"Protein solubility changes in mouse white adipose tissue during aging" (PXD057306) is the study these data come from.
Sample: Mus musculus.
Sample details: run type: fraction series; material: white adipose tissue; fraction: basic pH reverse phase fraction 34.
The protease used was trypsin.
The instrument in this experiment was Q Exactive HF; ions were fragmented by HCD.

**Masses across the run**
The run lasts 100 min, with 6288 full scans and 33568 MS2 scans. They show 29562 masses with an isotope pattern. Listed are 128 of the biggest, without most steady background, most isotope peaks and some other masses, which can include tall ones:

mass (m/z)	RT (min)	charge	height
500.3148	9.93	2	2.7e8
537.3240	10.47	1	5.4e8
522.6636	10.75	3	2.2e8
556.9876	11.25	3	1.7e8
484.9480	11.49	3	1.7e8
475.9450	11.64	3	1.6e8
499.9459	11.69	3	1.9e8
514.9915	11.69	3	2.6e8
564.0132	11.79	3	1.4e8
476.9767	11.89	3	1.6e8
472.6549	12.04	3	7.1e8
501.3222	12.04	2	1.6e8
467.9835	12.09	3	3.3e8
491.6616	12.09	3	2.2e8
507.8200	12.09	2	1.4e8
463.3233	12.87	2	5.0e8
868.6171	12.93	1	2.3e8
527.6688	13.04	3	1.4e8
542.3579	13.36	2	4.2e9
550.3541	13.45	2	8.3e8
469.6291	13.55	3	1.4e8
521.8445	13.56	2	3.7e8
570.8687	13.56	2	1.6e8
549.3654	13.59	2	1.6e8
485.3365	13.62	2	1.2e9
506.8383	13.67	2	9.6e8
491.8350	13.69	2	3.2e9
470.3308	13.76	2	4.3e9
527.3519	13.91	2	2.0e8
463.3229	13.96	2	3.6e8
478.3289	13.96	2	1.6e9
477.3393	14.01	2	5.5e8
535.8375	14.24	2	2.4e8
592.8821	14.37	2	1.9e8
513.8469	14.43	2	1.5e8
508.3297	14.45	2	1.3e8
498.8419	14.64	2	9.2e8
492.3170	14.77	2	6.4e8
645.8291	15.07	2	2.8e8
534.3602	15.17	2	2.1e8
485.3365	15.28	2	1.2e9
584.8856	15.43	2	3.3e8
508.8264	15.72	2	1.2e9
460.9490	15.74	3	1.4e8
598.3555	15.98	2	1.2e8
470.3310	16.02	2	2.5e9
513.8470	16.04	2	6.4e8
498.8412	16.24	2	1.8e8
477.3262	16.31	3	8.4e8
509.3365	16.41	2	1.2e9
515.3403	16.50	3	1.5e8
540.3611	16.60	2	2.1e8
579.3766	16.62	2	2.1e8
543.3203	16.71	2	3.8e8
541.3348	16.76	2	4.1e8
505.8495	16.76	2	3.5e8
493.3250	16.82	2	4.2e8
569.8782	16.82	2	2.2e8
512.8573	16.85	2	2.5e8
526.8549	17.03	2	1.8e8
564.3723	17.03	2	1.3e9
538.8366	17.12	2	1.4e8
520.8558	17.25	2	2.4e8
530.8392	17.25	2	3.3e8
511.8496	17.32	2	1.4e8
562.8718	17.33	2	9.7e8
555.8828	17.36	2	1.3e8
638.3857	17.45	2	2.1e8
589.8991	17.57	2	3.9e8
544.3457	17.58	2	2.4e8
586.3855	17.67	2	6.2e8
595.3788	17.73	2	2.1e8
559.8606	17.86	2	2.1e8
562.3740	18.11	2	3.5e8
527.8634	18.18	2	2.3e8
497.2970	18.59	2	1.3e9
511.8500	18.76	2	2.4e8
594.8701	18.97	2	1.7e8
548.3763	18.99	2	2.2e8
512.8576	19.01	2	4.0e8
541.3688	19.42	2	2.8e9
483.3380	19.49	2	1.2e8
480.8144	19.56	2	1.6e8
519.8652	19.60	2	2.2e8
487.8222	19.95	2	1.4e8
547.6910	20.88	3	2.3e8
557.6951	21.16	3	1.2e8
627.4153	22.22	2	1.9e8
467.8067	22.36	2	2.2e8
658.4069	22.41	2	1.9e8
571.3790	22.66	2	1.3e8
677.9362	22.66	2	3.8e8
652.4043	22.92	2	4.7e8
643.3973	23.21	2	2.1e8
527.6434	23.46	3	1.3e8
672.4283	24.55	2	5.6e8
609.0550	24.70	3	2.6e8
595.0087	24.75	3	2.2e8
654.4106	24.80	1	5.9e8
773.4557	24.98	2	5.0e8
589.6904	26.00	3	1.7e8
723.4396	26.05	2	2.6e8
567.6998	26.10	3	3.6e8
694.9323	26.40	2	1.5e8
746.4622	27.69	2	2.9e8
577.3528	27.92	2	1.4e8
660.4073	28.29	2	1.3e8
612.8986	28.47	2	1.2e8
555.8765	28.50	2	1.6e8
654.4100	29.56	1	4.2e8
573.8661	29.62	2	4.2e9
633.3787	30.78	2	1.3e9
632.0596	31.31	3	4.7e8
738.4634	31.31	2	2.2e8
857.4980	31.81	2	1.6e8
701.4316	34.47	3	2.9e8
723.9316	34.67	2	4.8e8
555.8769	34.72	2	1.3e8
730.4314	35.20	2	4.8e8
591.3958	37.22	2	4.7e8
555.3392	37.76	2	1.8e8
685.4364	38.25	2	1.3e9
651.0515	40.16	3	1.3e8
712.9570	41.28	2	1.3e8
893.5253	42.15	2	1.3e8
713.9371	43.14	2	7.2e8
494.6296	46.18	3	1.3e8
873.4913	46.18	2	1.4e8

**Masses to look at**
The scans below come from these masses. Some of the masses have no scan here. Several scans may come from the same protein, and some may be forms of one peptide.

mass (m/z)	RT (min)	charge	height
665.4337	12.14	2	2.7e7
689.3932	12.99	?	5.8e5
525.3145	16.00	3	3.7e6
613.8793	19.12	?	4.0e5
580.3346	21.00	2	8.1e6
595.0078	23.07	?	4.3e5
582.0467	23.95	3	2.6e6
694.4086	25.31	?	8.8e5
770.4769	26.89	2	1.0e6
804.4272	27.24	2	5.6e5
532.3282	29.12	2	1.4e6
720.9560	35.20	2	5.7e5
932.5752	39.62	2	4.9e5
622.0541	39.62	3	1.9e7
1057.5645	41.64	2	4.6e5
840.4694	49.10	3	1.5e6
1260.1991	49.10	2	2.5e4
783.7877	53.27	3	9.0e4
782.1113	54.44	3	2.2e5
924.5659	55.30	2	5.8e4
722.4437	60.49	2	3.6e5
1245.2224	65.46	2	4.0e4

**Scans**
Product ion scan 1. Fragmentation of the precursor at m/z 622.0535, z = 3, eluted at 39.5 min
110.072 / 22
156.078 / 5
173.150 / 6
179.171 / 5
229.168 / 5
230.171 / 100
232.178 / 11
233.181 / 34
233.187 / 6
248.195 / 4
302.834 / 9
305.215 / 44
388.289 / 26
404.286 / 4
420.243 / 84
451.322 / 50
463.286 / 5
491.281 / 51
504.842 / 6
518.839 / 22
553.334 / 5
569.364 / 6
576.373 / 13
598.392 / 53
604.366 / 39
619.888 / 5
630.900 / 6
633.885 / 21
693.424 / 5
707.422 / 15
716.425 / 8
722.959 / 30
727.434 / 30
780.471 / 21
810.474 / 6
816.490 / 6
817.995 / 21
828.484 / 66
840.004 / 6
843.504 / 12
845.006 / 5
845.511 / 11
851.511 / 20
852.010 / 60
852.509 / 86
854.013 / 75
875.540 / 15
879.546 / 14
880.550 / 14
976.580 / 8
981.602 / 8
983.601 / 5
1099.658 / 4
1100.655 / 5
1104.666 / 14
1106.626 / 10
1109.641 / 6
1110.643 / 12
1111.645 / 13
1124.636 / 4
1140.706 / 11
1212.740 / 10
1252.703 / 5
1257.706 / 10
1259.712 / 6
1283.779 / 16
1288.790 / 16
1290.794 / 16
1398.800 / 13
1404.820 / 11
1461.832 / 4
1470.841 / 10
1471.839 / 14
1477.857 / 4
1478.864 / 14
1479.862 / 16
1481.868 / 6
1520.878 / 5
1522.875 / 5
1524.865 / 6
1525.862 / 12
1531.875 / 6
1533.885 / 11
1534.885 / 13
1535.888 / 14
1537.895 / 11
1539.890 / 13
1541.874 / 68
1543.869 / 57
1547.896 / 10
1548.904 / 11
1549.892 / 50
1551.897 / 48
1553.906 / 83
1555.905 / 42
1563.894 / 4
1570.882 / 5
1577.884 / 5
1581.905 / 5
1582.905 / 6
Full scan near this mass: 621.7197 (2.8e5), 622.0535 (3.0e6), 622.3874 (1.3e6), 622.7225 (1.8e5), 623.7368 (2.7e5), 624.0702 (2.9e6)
Explained peaks:
451.322 y1
598.392 y2
727.434 y3
828.484 y4
630.900 y5++
722.959 y7++
420.243 b1
491.281 b2
604.366 b3
518.839 b4++
569.364 b5++
633.885 b6++
707.422 b7++
810.474 y4-H2O
463.286 a2
576.373 a3
305.215 intact tag
Potential peptides:
1) (tmtpro)-DALK(tmtpro)TEFK(tmtpro) (0.99)

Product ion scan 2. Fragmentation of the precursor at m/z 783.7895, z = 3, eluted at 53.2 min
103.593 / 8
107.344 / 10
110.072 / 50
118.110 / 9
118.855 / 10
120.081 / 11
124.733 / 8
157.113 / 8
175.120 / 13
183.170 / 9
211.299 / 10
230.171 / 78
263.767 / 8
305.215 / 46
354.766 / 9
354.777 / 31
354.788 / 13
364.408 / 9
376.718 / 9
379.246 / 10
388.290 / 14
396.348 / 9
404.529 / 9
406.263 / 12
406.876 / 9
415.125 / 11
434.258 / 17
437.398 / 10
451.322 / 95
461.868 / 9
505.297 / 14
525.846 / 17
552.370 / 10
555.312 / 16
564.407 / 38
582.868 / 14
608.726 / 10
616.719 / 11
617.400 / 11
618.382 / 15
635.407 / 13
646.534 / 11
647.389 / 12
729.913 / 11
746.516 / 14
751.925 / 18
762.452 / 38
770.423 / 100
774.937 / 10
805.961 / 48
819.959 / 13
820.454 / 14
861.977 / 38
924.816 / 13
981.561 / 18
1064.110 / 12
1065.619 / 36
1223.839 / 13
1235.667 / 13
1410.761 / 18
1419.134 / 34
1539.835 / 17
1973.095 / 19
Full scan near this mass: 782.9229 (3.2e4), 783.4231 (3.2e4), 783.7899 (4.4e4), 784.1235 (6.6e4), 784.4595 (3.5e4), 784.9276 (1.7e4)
Explained peaks:
451.322 y1
564.407 y2
434.258 b1
505.297 b2
618.382 b3
525.846 b4++
582.868 b5++
647.389 b6++
1539.835 b8
770.423 b8++
819.959 b9++
746.516 y4-CH4SO
1235.667 y8-CH4SO
406.263 a1
762.452 p-CH4SO+++
305.215 intact tag
820.454 b9++ isotope
Potential peptides:
1) (tmtpro)-EALK(tmtpro)NEMDVM(ox)IK(tmtpro) (0.99)

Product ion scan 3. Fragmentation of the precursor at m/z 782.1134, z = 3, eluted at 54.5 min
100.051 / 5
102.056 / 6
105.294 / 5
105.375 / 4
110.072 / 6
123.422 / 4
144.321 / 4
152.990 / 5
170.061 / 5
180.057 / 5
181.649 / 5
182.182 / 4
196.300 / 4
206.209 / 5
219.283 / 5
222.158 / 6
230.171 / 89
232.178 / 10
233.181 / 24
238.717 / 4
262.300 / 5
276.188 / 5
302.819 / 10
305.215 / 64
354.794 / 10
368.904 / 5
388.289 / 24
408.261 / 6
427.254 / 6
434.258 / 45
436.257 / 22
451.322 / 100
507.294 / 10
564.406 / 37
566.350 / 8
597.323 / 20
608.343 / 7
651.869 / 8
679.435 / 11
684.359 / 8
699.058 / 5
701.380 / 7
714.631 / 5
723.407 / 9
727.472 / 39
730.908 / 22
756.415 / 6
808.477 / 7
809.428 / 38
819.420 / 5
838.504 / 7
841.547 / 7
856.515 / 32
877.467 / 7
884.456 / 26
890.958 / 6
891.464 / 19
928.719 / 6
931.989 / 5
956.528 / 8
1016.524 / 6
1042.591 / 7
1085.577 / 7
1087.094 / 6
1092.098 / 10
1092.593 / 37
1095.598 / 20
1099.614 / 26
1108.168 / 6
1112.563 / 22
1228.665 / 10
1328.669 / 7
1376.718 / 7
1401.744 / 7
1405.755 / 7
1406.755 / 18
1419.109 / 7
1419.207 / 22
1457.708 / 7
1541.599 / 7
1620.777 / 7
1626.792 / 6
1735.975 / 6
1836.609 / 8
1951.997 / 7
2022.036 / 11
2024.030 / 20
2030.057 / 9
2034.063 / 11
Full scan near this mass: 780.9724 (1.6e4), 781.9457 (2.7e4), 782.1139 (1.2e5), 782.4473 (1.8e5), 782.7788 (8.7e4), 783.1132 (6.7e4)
Explained peaks:
451.322 y1
564.406 y2
727.472 y3
856.515 y4
1042.591 y5
1099.614 y6
1228.665 y7
434.258 b1
597.323 b2
684.359 b3
651.869 b6++
809.428 b8++
890.958 b9++
838.504 y4-H2O
102.056 imm. E
305.215 intact tag
Potential peptides:
1) (tmtpro)-EYSK(tmtpro)EGWEYLK(tmtpro) (0.99)
Likely also present: (tmtpro)-MATFEIDK(tmtpro) [z=2] - b2 507.294, y2 566.350, b3 608.343, y3 679.435, y4 808.477, b5 884.456, b7 1112.563

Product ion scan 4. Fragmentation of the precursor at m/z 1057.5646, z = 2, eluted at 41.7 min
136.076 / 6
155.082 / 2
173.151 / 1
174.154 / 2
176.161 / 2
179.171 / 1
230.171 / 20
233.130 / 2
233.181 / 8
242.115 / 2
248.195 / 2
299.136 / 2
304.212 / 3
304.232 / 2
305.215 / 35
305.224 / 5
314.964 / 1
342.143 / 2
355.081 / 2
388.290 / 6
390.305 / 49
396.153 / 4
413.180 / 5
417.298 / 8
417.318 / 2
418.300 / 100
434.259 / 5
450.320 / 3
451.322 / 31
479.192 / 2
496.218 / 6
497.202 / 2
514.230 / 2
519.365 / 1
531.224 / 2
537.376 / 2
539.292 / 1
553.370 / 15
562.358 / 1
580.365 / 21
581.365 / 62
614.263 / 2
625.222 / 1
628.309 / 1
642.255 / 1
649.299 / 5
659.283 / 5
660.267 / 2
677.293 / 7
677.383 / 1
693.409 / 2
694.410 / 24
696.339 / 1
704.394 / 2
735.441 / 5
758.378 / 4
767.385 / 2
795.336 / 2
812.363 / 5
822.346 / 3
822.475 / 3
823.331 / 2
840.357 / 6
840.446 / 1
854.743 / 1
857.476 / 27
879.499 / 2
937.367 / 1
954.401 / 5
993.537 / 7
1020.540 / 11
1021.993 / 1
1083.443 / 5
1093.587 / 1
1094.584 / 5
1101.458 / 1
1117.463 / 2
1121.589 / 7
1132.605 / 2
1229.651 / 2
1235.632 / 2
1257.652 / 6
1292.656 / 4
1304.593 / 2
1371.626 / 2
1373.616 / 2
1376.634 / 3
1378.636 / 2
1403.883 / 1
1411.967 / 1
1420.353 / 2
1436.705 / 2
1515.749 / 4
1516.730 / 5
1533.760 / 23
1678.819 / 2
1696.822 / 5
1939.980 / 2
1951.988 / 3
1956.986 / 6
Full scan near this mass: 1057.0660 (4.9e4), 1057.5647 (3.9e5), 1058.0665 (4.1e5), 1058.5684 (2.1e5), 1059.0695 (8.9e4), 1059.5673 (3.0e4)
Explained peaks:
451.322 y1
580.365 y2
694.410 y3
857.476 y4
1020.540 y5
1121.589 y6
1235.632 y7
1292.656 y8
1436.705 y10
1533.760 y11
767.385 y11++
1696.822 y12
418.300 b1
581.365 b2
735.441 b4
822.475 b5
879.499 b6
993.537 b7
1094.584 b8
1257.652 b9
562.358 y2-H2O
677.383 y3-NH3
840.446 y4-NH3
1515.749 y11-H2O
758.378 y11-H2O++
1678.819 y12-H2O
390.305 a1
553.370 a2
1229.651 a9
155.082 int PG
242.115 int PGS
299.136 int PGSG
413.180 int PGSGN
514.230 int PGSGNT
136.076 imm. Y
305.215 intact tag
Potential peptides:
1) (tmtpro)-IYPGSGNTYYNEK(tmtpro) (0.99)

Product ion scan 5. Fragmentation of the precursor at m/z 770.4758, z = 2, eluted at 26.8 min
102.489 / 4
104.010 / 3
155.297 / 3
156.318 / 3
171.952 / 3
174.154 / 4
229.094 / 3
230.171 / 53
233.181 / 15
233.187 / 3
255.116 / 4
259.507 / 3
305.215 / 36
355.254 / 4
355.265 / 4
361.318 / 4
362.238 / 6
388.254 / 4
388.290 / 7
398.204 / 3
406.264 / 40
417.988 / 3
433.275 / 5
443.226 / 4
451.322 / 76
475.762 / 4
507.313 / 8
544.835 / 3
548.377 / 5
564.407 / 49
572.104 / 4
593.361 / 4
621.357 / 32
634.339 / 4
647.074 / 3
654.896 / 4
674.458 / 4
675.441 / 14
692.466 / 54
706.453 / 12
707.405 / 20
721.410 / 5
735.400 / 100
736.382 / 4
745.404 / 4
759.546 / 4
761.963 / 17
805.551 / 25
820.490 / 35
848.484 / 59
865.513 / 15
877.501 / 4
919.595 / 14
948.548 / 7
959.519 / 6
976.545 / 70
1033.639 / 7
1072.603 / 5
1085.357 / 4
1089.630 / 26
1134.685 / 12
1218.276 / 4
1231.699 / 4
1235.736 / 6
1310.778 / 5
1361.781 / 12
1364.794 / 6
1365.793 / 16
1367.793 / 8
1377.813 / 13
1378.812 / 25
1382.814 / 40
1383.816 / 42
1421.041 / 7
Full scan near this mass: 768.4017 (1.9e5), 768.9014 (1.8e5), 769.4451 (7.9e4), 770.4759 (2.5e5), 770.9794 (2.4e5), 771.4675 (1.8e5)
Explained peaks:
451.322 y1
564.407 y2
692.466 y3
805.551 y4
919.595 y5
1033.639 y6
1134.685 y7
406.264 b1
507.313 b2
621.357 b3
735.400 b4
848.484 b5
976.545 b6
1089.630 b7
674.458 y3-H2O
675.441 y3-NH3
959.519 b6-NH3
1072.603 b7-NH3
593.361 a3
707.405 a4
820.490 a5
948.548 a6
761.963 p-NH3++
229.094 int NN
443.226 int TNNI
305.215 intact tag
Potential peptides:
1) (tmtpro)-TTNNIQLK(tmtpro) (0.99)

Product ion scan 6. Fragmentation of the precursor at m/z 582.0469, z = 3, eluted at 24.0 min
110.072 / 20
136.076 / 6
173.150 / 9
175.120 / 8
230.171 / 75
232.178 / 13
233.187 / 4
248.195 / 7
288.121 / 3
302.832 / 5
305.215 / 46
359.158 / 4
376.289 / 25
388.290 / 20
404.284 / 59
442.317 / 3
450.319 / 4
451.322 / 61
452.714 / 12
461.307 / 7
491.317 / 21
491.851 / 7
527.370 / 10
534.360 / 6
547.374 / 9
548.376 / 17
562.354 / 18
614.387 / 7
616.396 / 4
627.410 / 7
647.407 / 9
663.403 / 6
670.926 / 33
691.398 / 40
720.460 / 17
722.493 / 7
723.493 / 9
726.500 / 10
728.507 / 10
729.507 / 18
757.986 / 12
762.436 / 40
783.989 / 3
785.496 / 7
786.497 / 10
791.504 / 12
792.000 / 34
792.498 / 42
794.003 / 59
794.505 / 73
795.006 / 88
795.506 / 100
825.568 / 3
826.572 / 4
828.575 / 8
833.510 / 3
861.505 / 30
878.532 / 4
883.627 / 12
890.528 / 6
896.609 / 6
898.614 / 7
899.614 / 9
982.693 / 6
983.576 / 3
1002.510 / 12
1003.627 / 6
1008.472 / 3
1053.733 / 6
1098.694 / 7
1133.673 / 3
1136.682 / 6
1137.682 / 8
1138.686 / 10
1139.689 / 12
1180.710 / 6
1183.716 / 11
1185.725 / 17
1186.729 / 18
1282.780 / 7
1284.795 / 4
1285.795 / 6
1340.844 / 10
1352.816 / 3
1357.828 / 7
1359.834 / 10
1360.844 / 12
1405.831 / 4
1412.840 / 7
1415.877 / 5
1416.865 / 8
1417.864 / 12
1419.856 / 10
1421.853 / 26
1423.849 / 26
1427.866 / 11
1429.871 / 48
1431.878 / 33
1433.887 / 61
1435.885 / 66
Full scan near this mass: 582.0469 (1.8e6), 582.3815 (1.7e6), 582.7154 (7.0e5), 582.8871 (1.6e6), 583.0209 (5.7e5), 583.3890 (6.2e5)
Explained peaks:
451.322 y1
883.627 y2
442.317 y2++
982.693 y3
491.851 y3++
1053.733 y4
527.370 y4++
627.410 y6++
1340.844 y7
670.926 y7++
404.284 b1
491.317 b2
562.354 b3
691.398 b4
762.436 b5
861.505 b6
647.407 b7++
376.289 a1
534.360 a3
663.403 a4
833.510 a6
288.121 int SAE
359.158 int SAEA
305.215 intact tag
Potential peptides:
1) (tmtpro)-VSAEAVK(tmtpro)K(tmtpro) (0.99)

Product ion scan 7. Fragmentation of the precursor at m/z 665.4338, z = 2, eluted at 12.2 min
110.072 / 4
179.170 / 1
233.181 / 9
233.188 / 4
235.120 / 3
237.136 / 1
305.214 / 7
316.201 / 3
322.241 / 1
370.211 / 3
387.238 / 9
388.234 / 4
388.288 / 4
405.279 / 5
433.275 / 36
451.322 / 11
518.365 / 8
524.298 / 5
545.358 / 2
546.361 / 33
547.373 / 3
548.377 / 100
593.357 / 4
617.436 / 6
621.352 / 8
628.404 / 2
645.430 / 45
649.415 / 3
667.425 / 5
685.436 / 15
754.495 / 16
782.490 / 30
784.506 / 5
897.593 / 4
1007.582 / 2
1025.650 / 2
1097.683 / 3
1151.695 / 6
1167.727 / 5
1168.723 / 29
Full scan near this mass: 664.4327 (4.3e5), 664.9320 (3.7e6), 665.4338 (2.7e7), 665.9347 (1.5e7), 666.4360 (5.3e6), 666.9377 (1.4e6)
Explained peaks:
451.322 y1
548.377 y2
685.436 y3
784.506 y4
897.593 y5
433.275 b2
546.361 b3
645.430 b4
782.490 b5
667.425 y3-H2O
405.279 a2
518.365 a3
617.436 a4
754.495 a5
235.120 int HP
237.136 int VH
110.072 imm. H
305.214 intact tag
Potential peptides:
1) (tmtpro)-GALVHPK(tmtpro) (0.99)

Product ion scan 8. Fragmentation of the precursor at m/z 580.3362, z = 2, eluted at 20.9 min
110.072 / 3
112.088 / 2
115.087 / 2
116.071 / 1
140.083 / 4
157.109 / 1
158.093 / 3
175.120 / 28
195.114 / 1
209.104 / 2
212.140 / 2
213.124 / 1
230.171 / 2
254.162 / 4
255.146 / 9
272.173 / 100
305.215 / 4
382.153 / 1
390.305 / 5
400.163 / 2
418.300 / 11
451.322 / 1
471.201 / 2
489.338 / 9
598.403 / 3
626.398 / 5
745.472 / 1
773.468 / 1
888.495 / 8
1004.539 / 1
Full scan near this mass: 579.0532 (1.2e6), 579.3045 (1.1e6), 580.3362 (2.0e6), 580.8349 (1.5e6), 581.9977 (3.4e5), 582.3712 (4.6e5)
Explained peaks:
175.120 y1
272.173 y2
418.300 b1
489.338 b2
626.398 b3
773.468 b4
888.495 b5
157.109 y1-H2O
158.093 y1-NH3
254.162 y2-H2O
255.146 y2-NH3
390.305 a1
598.403 a3
745.472 a4
209.104 int AH
400.163 int HFD
471.201 int AHFD
110.072 imm. H
112.088 imm. R-NH3
305.215 intact tag
Potential peptides:
1) (tmtpro)-LAHFDPR (0.99)

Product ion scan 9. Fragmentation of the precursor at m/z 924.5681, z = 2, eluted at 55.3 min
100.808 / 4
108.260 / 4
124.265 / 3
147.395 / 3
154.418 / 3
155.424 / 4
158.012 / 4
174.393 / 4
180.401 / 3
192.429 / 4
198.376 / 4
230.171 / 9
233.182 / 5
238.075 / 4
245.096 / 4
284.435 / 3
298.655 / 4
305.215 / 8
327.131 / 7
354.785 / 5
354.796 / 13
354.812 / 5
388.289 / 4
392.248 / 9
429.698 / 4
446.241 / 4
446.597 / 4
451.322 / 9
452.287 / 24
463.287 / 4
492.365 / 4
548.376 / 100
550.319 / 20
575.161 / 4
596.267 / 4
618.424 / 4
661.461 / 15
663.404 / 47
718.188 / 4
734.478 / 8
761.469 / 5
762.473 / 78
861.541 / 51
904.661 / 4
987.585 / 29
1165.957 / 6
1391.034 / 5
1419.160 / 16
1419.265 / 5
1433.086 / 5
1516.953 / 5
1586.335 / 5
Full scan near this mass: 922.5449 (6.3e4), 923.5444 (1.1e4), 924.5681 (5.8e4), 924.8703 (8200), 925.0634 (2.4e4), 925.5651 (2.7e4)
Explained peaks:
451.322 y1
548.376 y2
661.461 y3
987.585 y6
392.248 b1
463.287 b2
550.319 b3
663.404 b4
762.473 b5
861.541 b6
734.478 a5
327.131 int PND
305.215 intact tag
Potential peptides:
1) (tmtpro)-SASLVVPNDIPK(tmtpro) (0.99)

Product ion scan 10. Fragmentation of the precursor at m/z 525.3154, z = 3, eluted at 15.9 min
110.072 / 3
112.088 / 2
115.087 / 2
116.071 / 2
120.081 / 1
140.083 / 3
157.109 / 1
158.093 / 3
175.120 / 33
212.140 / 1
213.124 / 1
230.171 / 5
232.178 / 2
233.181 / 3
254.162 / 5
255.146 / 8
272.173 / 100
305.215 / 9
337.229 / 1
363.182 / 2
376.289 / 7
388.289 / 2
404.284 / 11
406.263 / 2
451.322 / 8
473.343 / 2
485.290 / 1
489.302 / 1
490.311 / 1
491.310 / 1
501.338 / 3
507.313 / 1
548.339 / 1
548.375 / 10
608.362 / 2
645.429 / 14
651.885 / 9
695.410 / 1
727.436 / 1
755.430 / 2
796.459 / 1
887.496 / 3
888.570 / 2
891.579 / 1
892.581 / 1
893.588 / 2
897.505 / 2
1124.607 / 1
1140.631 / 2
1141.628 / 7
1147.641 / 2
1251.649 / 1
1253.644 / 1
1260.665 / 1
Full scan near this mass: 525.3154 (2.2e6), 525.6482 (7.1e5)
Explained peaks:
175.120 y1
272.173 y2
406.263 b1
507.313 b2
608.362 b3
755.430 b4
651.885 b6++
157.109 y1-H2O
158.093 y1-NH3
254.162 y2-H2O
255.146 y2-NH3
489.302 b2-H2O
727.436 a4
548.339 int K(tmtpro)D
695.410 int FK(tmtpro)D
796.459 int TFK(tmtpro)D
112.088 imm. R-NH3
120.081 imm. F
305.215 intact tag
Potential peptides:
1) (tmtpro)-TTTFK(tmtpro)DPR (0.99)

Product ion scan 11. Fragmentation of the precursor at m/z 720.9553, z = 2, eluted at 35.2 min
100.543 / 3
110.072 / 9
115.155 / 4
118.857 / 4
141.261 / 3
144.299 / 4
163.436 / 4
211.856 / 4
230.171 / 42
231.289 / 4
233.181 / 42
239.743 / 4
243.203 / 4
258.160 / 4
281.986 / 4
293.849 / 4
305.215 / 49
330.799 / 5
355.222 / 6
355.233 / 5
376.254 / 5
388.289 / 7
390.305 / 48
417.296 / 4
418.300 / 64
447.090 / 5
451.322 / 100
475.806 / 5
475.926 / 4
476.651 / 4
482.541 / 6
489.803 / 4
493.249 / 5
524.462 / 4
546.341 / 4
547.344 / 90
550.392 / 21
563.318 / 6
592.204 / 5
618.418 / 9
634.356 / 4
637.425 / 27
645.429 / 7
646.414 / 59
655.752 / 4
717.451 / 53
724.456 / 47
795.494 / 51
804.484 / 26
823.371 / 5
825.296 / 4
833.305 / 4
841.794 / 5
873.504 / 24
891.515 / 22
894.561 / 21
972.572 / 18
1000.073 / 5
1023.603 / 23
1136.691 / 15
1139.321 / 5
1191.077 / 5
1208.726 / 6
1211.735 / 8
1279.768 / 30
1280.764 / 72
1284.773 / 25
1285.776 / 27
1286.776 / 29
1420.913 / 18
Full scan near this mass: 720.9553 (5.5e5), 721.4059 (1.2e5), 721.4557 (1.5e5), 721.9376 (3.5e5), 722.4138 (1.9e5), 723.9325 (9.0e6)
Explained peaks:
451.322 y1
550.392 y2
637.425 y3
724.456 y4
795.494 y5
894.561 y6
1023.603 y7
418.300 b1
547.344 b2
646.414 b3
717.451 b4
804.484 b5
891.515 b6
873.504 b6-H2O
972.572 b7-H2O
390.305 a1
618.418 a3
305.215 intact tag
Potential peptides:
1) (tmtpro)-IEVASSVK(tmtpro) (0.99)

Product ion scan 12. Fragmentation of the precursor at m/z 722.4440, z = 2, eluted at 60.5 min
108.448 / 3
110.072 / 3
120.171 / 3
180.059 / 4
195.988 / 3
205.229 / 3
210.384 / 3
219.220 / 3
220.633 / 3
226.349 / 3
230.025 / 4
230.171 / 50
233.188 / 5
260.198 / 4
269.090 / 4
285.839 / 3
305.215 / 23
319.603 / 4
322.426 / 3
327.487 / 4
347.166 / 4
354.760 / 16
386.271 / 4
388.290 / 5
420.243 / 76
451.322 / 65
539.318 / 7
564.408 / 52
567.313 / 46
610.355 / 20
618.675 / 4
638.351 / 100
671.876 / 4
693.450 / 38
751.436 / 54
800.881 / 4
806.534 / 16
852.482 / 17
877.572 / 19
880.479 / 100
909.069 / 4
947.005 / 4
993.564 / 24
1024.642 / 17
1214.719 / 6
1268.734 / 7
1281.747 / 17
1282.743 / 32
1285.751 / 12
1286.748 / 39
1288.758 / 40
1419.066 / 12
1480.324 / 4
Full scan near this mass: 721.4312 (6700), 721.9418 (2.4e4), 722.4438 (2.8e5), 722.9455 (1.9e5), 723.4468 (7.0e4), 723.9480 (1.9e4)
Explained peaks:
451.322 y1
564.408 y2
693.450 y3
806.534 y4
877.572 y5
1024.642 y6
420.243 b1
567.313 b2
638.351 b3
751.436 b4
880.479 b5
993.564 b6
539.318 a2
610.355 a3
852.482 a5
305.215 intact tag
Potential peptides:
1) (tmtpro)-DFALELK(tmtpro) (0.99)

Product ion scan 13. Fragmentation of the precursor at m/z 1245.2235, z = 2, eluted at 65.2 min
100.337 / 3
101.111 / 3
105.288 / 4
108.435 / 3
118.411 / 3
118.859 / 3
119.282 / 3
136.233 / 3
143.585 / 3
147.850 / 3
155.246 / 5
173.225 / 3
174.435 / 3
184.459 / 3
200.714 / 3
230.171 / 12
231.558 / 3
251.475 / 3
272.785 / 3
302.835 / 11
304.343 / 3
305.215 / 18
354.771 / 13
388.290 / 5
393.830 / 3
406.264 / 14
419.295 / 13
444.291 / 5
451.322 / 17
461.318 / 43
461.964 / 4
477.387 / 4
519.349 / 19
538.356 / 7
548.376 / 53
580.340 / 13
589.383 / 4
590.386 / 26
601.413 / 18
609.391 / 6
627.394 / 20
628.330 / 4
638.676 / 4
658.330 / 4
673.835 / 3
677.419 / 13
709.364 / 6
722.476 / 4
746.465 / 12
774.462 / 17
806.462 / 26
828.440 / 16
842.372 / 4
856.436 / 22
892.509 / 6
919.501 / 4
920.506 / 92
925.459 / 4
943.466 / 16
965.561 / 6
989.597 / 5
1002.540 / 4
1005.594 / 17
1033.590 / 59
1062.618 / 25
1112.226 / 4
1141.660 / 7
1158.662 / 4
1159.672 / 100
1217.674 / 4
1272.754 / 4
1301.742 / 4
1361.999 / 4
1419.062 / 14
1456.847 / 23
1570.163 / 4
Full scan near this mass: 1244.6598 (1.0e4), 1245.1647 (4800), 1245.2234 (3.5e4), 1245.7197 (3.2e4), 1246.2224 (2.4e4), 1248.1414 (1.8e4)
Explained peaks:
451.322 y1
538.356 y2
609.391 y3
722.476 y4
965.561 y7
1062.618 y8
1159.672 y9
580.340 y9++
1272.754 y10
1456.847 y12
406.264 b1
519.349 b2
590.386 b3
677.419 b4
806.462 b5
920.506 b6
1033.590 b7
1217.674 b9
1141.660 y9-H2O
892.509 a6
1005.594 a7
305.215 intact tag
Potential peptides:
1) (tmtpro)-TLASENIPSLPPGGELASK(tmtpro) (0.90)

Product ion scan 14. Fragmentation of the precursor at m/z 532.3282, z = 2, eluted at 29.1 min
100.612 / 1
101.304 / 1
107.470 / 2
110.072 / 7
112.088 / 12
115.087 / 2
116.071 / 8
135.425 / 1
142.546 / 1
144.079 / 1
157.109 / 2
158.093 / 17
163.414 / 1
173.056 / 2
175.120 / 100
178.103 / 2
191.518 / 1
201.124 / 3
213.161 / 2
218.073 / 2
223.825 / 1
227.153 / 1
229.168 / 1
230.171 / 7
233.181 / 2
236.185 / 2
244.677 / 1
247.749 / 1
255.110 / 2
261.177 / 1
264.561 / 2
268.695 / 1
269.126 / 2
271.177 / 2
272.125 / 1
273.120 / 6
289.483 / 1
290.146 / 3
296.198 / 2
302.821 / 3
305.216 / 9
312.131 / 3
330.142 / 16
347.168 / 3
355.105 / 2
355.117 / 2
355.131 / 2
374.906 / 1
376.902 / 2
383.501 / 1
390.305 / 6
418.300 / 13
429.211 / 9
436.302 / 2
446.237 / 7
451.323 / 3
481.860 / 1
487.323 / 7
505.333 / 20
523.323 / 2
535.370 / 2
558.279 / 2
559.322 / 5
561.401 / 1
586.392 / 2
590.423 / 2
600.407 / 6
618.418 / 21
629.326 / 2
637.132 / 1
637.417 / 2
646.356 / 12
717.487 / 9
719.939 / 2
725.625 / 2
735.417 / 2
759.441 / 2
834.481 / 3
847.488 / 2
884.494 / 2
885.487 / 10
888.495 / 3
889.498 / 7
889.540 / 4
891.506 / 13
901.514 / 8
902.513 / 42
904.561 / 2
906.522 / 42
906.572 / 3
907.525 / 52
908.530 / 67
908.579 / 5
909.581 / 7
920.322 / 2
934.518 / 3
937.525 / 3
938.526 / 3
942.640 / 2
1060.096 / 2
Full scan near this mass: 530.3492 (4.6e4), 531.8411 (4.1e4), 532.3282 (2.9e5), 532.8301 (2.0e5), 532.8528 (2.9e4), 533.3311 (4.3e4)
Explained peaks:
175.120 y1
290.146 y2
347.168 y3
446.237 y4
559.322 y5
646.356 y6
418.300 b1
505.333 b2
618.418 b3
717.487 b4
889.540 b6
157.109 y1-H2O
158.093 y1-NH3
273.120 y2-NH3
330.142 y3-NH3
429.211 y4-NH3
629.326 y6-NH3
487.323 b2-H2O
600.407 b3-H2O
390.305 a1
590.423 a3
523.323 p-H2O++
272.125 int VGD
112.088 imm. R-NH3
305.216 intact tag
Potential peptides:
1) (tmtpro)-LSLVGDR (0.99)

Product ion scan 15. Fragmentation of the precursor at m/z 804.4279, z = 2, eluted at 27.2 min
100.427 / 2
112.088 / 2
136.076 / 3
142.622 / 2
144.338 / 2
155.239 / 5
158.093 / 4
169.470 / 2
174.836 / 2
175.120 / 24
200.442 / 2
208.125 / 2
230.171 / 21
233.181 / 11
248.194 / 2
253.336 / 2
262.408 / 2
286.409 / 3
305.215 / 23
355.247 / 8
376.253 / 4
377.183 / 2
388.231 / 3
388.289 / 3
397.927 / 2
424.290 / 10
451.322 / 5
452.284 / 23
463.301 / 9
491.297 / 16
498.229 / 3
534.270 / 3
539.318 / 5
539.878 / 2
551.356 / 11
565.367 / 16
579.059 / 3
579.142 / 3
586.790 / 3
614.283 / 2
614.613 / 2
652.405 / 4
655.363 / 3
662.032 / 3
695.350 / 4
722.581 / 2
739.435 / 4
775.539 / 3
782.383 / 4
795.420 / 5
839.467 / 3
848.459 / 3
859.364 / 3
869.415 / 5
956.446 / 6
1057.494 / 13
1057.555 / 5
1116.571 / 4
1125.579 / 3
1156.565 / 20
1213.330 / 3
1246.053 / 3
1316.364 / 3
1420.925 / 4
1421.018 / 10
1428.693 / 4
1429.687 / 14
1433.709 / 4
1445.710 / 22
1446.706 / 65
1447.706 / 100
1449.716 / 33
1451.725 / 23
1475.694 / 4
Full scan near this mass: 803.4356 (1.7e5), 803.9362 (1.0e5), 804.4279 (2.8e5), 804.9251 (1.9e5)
Explained peaks:
175.120 y1
388.231 y4
695.350 y7
782.383 y8
869.415 y9
956.446 y10
1057.494 y11
1156.565 y12
452.284 b1
551.356 b2
652.405 b3
739.435 b4
1057.555 b8
158.093 y1-NH3
534.270 y5-NH3
424.290 a1
795.420 p-H2O++
377.183 int YGGV
112.088 imm. R-NH3
136.076 imm. Y
305.215 intact tag
Potential peptides:
1) (tmtpro)-FVTSSSGSYGGVR (0.99)

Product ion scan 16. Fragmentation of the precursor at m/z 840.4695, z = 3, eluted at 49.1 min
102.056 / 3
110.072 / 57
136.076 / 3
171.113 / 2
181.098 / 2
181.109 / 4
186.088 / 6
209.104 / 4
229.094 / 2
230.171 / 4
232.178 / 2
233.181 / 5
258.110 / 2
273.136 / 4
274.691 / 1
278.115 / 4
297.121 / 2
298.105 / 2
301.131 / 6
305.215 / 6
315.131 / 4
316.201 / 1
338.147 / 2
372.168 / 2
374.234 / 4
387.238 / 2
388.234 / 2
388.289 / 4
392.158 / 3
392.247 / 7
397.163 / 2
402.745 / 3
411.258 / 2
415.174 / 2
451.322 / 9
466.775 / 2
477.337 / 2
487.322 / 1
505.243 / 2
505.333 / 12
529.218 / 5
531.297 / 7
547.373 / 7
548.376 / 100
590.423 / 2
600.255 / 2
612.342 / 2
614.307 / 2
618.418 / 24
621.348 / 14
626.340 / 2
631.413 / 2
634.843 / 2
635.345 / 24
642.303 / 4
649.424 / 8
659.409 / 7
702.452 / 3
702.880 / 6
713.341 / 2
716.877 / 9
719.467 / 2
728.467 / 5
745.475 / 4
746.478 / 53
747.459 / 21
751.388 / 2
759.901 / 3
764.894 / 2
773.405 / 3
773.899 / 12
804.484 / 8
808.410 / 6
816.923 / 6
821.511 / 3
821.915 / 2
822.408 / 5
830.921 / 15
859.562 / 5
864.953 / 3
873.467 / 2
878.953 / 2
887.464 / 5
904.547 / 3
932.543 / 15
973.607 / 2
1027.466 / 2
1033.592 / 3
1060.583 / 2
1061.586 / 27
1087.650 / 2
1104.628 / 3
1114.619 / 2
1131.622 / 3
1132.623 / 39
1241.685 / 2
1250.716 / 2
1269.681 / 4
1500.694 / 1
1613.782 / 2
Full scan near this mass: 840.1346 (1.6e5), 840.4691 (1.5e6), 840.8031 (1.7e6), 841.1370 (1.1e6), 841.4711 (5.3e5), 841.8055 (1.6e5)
Explained peaks:
451.322 y1
548.376 y2
274.691 y2++
649.424 y3
746.478 y4
859.562 y5
973.607 y6
1087.650 y7
1250.716 y8
392.247 b1
505.333 b2
618.418 b3
747.459 b4
804.484 b5
932.543 b6
1061.586 b7
1132.623 b8
1269.681 b9
635.345 b9++
716.877 b10++
773.899 b11++
830.921 b12++
887.464 b13++
631.413 y3-H2O
728.467 y4-H2O
487.322 b2-H2O
1114.619 b8-H2O
626.340 b9-H2O++
764.894 b11-H2O++
821.915 b12-H2O++
822.408 b12-NH3++
878.953 b13-NH3++
477.337 a2
590.423 a3
719.467 a4
904.547 a6
1033.592 a7
1104.628 a8
1241.685 a9
181.109 int AH-CO
186.088 int GQ
209.104 int AH
229.094 int NN
258.110 int QE
273.136 int HY-CO
278.115 int YN
297.121 int EGQ-H2O
301.131 int HY
315.131 int EGQ
338.147 int EAH
372.168 int AHY
392.158 int YNN
415.174 int HYN
505.243 int YNNL
529.218 int HYNN
102.056 imm. E
110.072 imm. H
136.076 imm. Y
305.215 intact tag
Potential peptides:
1) (tmtpro)-SLLEGQEAHYNNLPTPK(tmtpro) (0.99)

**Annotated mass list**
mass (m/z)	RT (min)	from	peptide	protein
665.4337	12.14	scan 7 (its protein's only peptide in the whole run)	(tmtpro)-GALVHPK(tmtpro)	Pcnt (rests on one peptide)
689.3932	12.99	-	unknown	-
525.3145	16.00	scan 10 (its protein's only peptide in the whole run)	(tmtpro)-TTTFK(tmtpro)DPR	Wwp1 (or a close relative) (rests on one peptide)
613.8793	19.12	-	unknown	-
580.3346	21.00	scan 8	(tmtpro)-LAHFDPR	Gpd1
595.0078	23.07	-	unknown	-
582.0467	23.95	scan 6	(tmtpro)-VSAEAVK(tmtpro)K(tmtpro)	Ppm1a
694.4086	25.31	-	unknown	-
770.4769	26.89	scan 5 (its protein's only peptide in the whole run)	(tmtpro)-TTNNIQLK(tmtpro)	Gvin1 (rests on one peptide)
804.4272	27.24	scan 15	(tmtpro)-FVTSSSGSYGGVR	Krt19 (or a close relative)
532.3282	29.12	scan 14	(tmtpro)-LSLVGDR	Fryl
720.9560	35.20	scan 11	(tmtpro)-IEVASSVK(tmtpro)	Atp2a2
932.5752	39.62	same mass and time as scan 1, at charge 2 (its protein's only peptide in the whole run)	(tmtpro)-DALK(tmtpro)TEFK(tmtpro)	Atp5f1e (rests on one peptide)
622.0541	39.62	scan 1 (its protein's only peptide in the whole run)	(tmtpro)-DALK(tmtpro)TEFK(tmtpro)	Atp5f1e (rests on one peptide)
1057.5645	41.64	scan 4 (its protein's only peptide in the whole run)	(tmtpro)-IYPGSGNTYYNEK(tmtpro)	Ighv1-76 (rests on one peptide)
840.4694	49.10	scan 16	(tmtpro)-SLLEGQEAHYNNLPTPK(tmtpro)	Krt19 (or a close relative)
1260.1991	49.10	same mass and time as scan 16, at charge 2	(tmtpro)-SLLEGQEAHYNNLPTPK(tmtpro)	Krt19 (or a close relative)
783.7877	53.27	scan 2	(tmtpro)-EALK(tmtpro)NEMDVM(ox)IK(tmtpro)	Impa1
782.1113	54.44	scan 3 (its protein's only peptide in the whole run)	(tmtpro)-EYSK(tmtpro)EGWEYLK(tmtpro)	Micos13 (rests on one peptide)
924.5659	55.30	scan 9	(tmtpro)-SASLVVPNDIPK(tmtpro)	Fryl
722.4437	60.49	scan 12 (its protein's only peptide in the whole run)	(tmtpro)-DFALELK(tmtpro)	Gbp3 (rests on one peptide)
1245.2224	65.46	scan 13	(tmtpro)-TLASENIPSLPPGGELASK(tmtpro)	Ppm1a

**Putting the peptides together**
- Scans 6 and 13: 2 peptides of Protein phosphatase 1A (Ppm1a, P49443). These scans cover residues 297-304 and 336-354 of its 382 residues.
- Scans 9 and 14: 2 peptides of FRY like transcription coactivator (Fryl, F8VQ05). These scans cover residues 1945-1951 and 2254-2265 of its 3007 residues.
- Scans 15 and 16: 2 peptides of Keratin, type I cytoskeletal 19 (Krt19, P19001). These scans cover residues 52-64 and 385-401 of its 403 residues.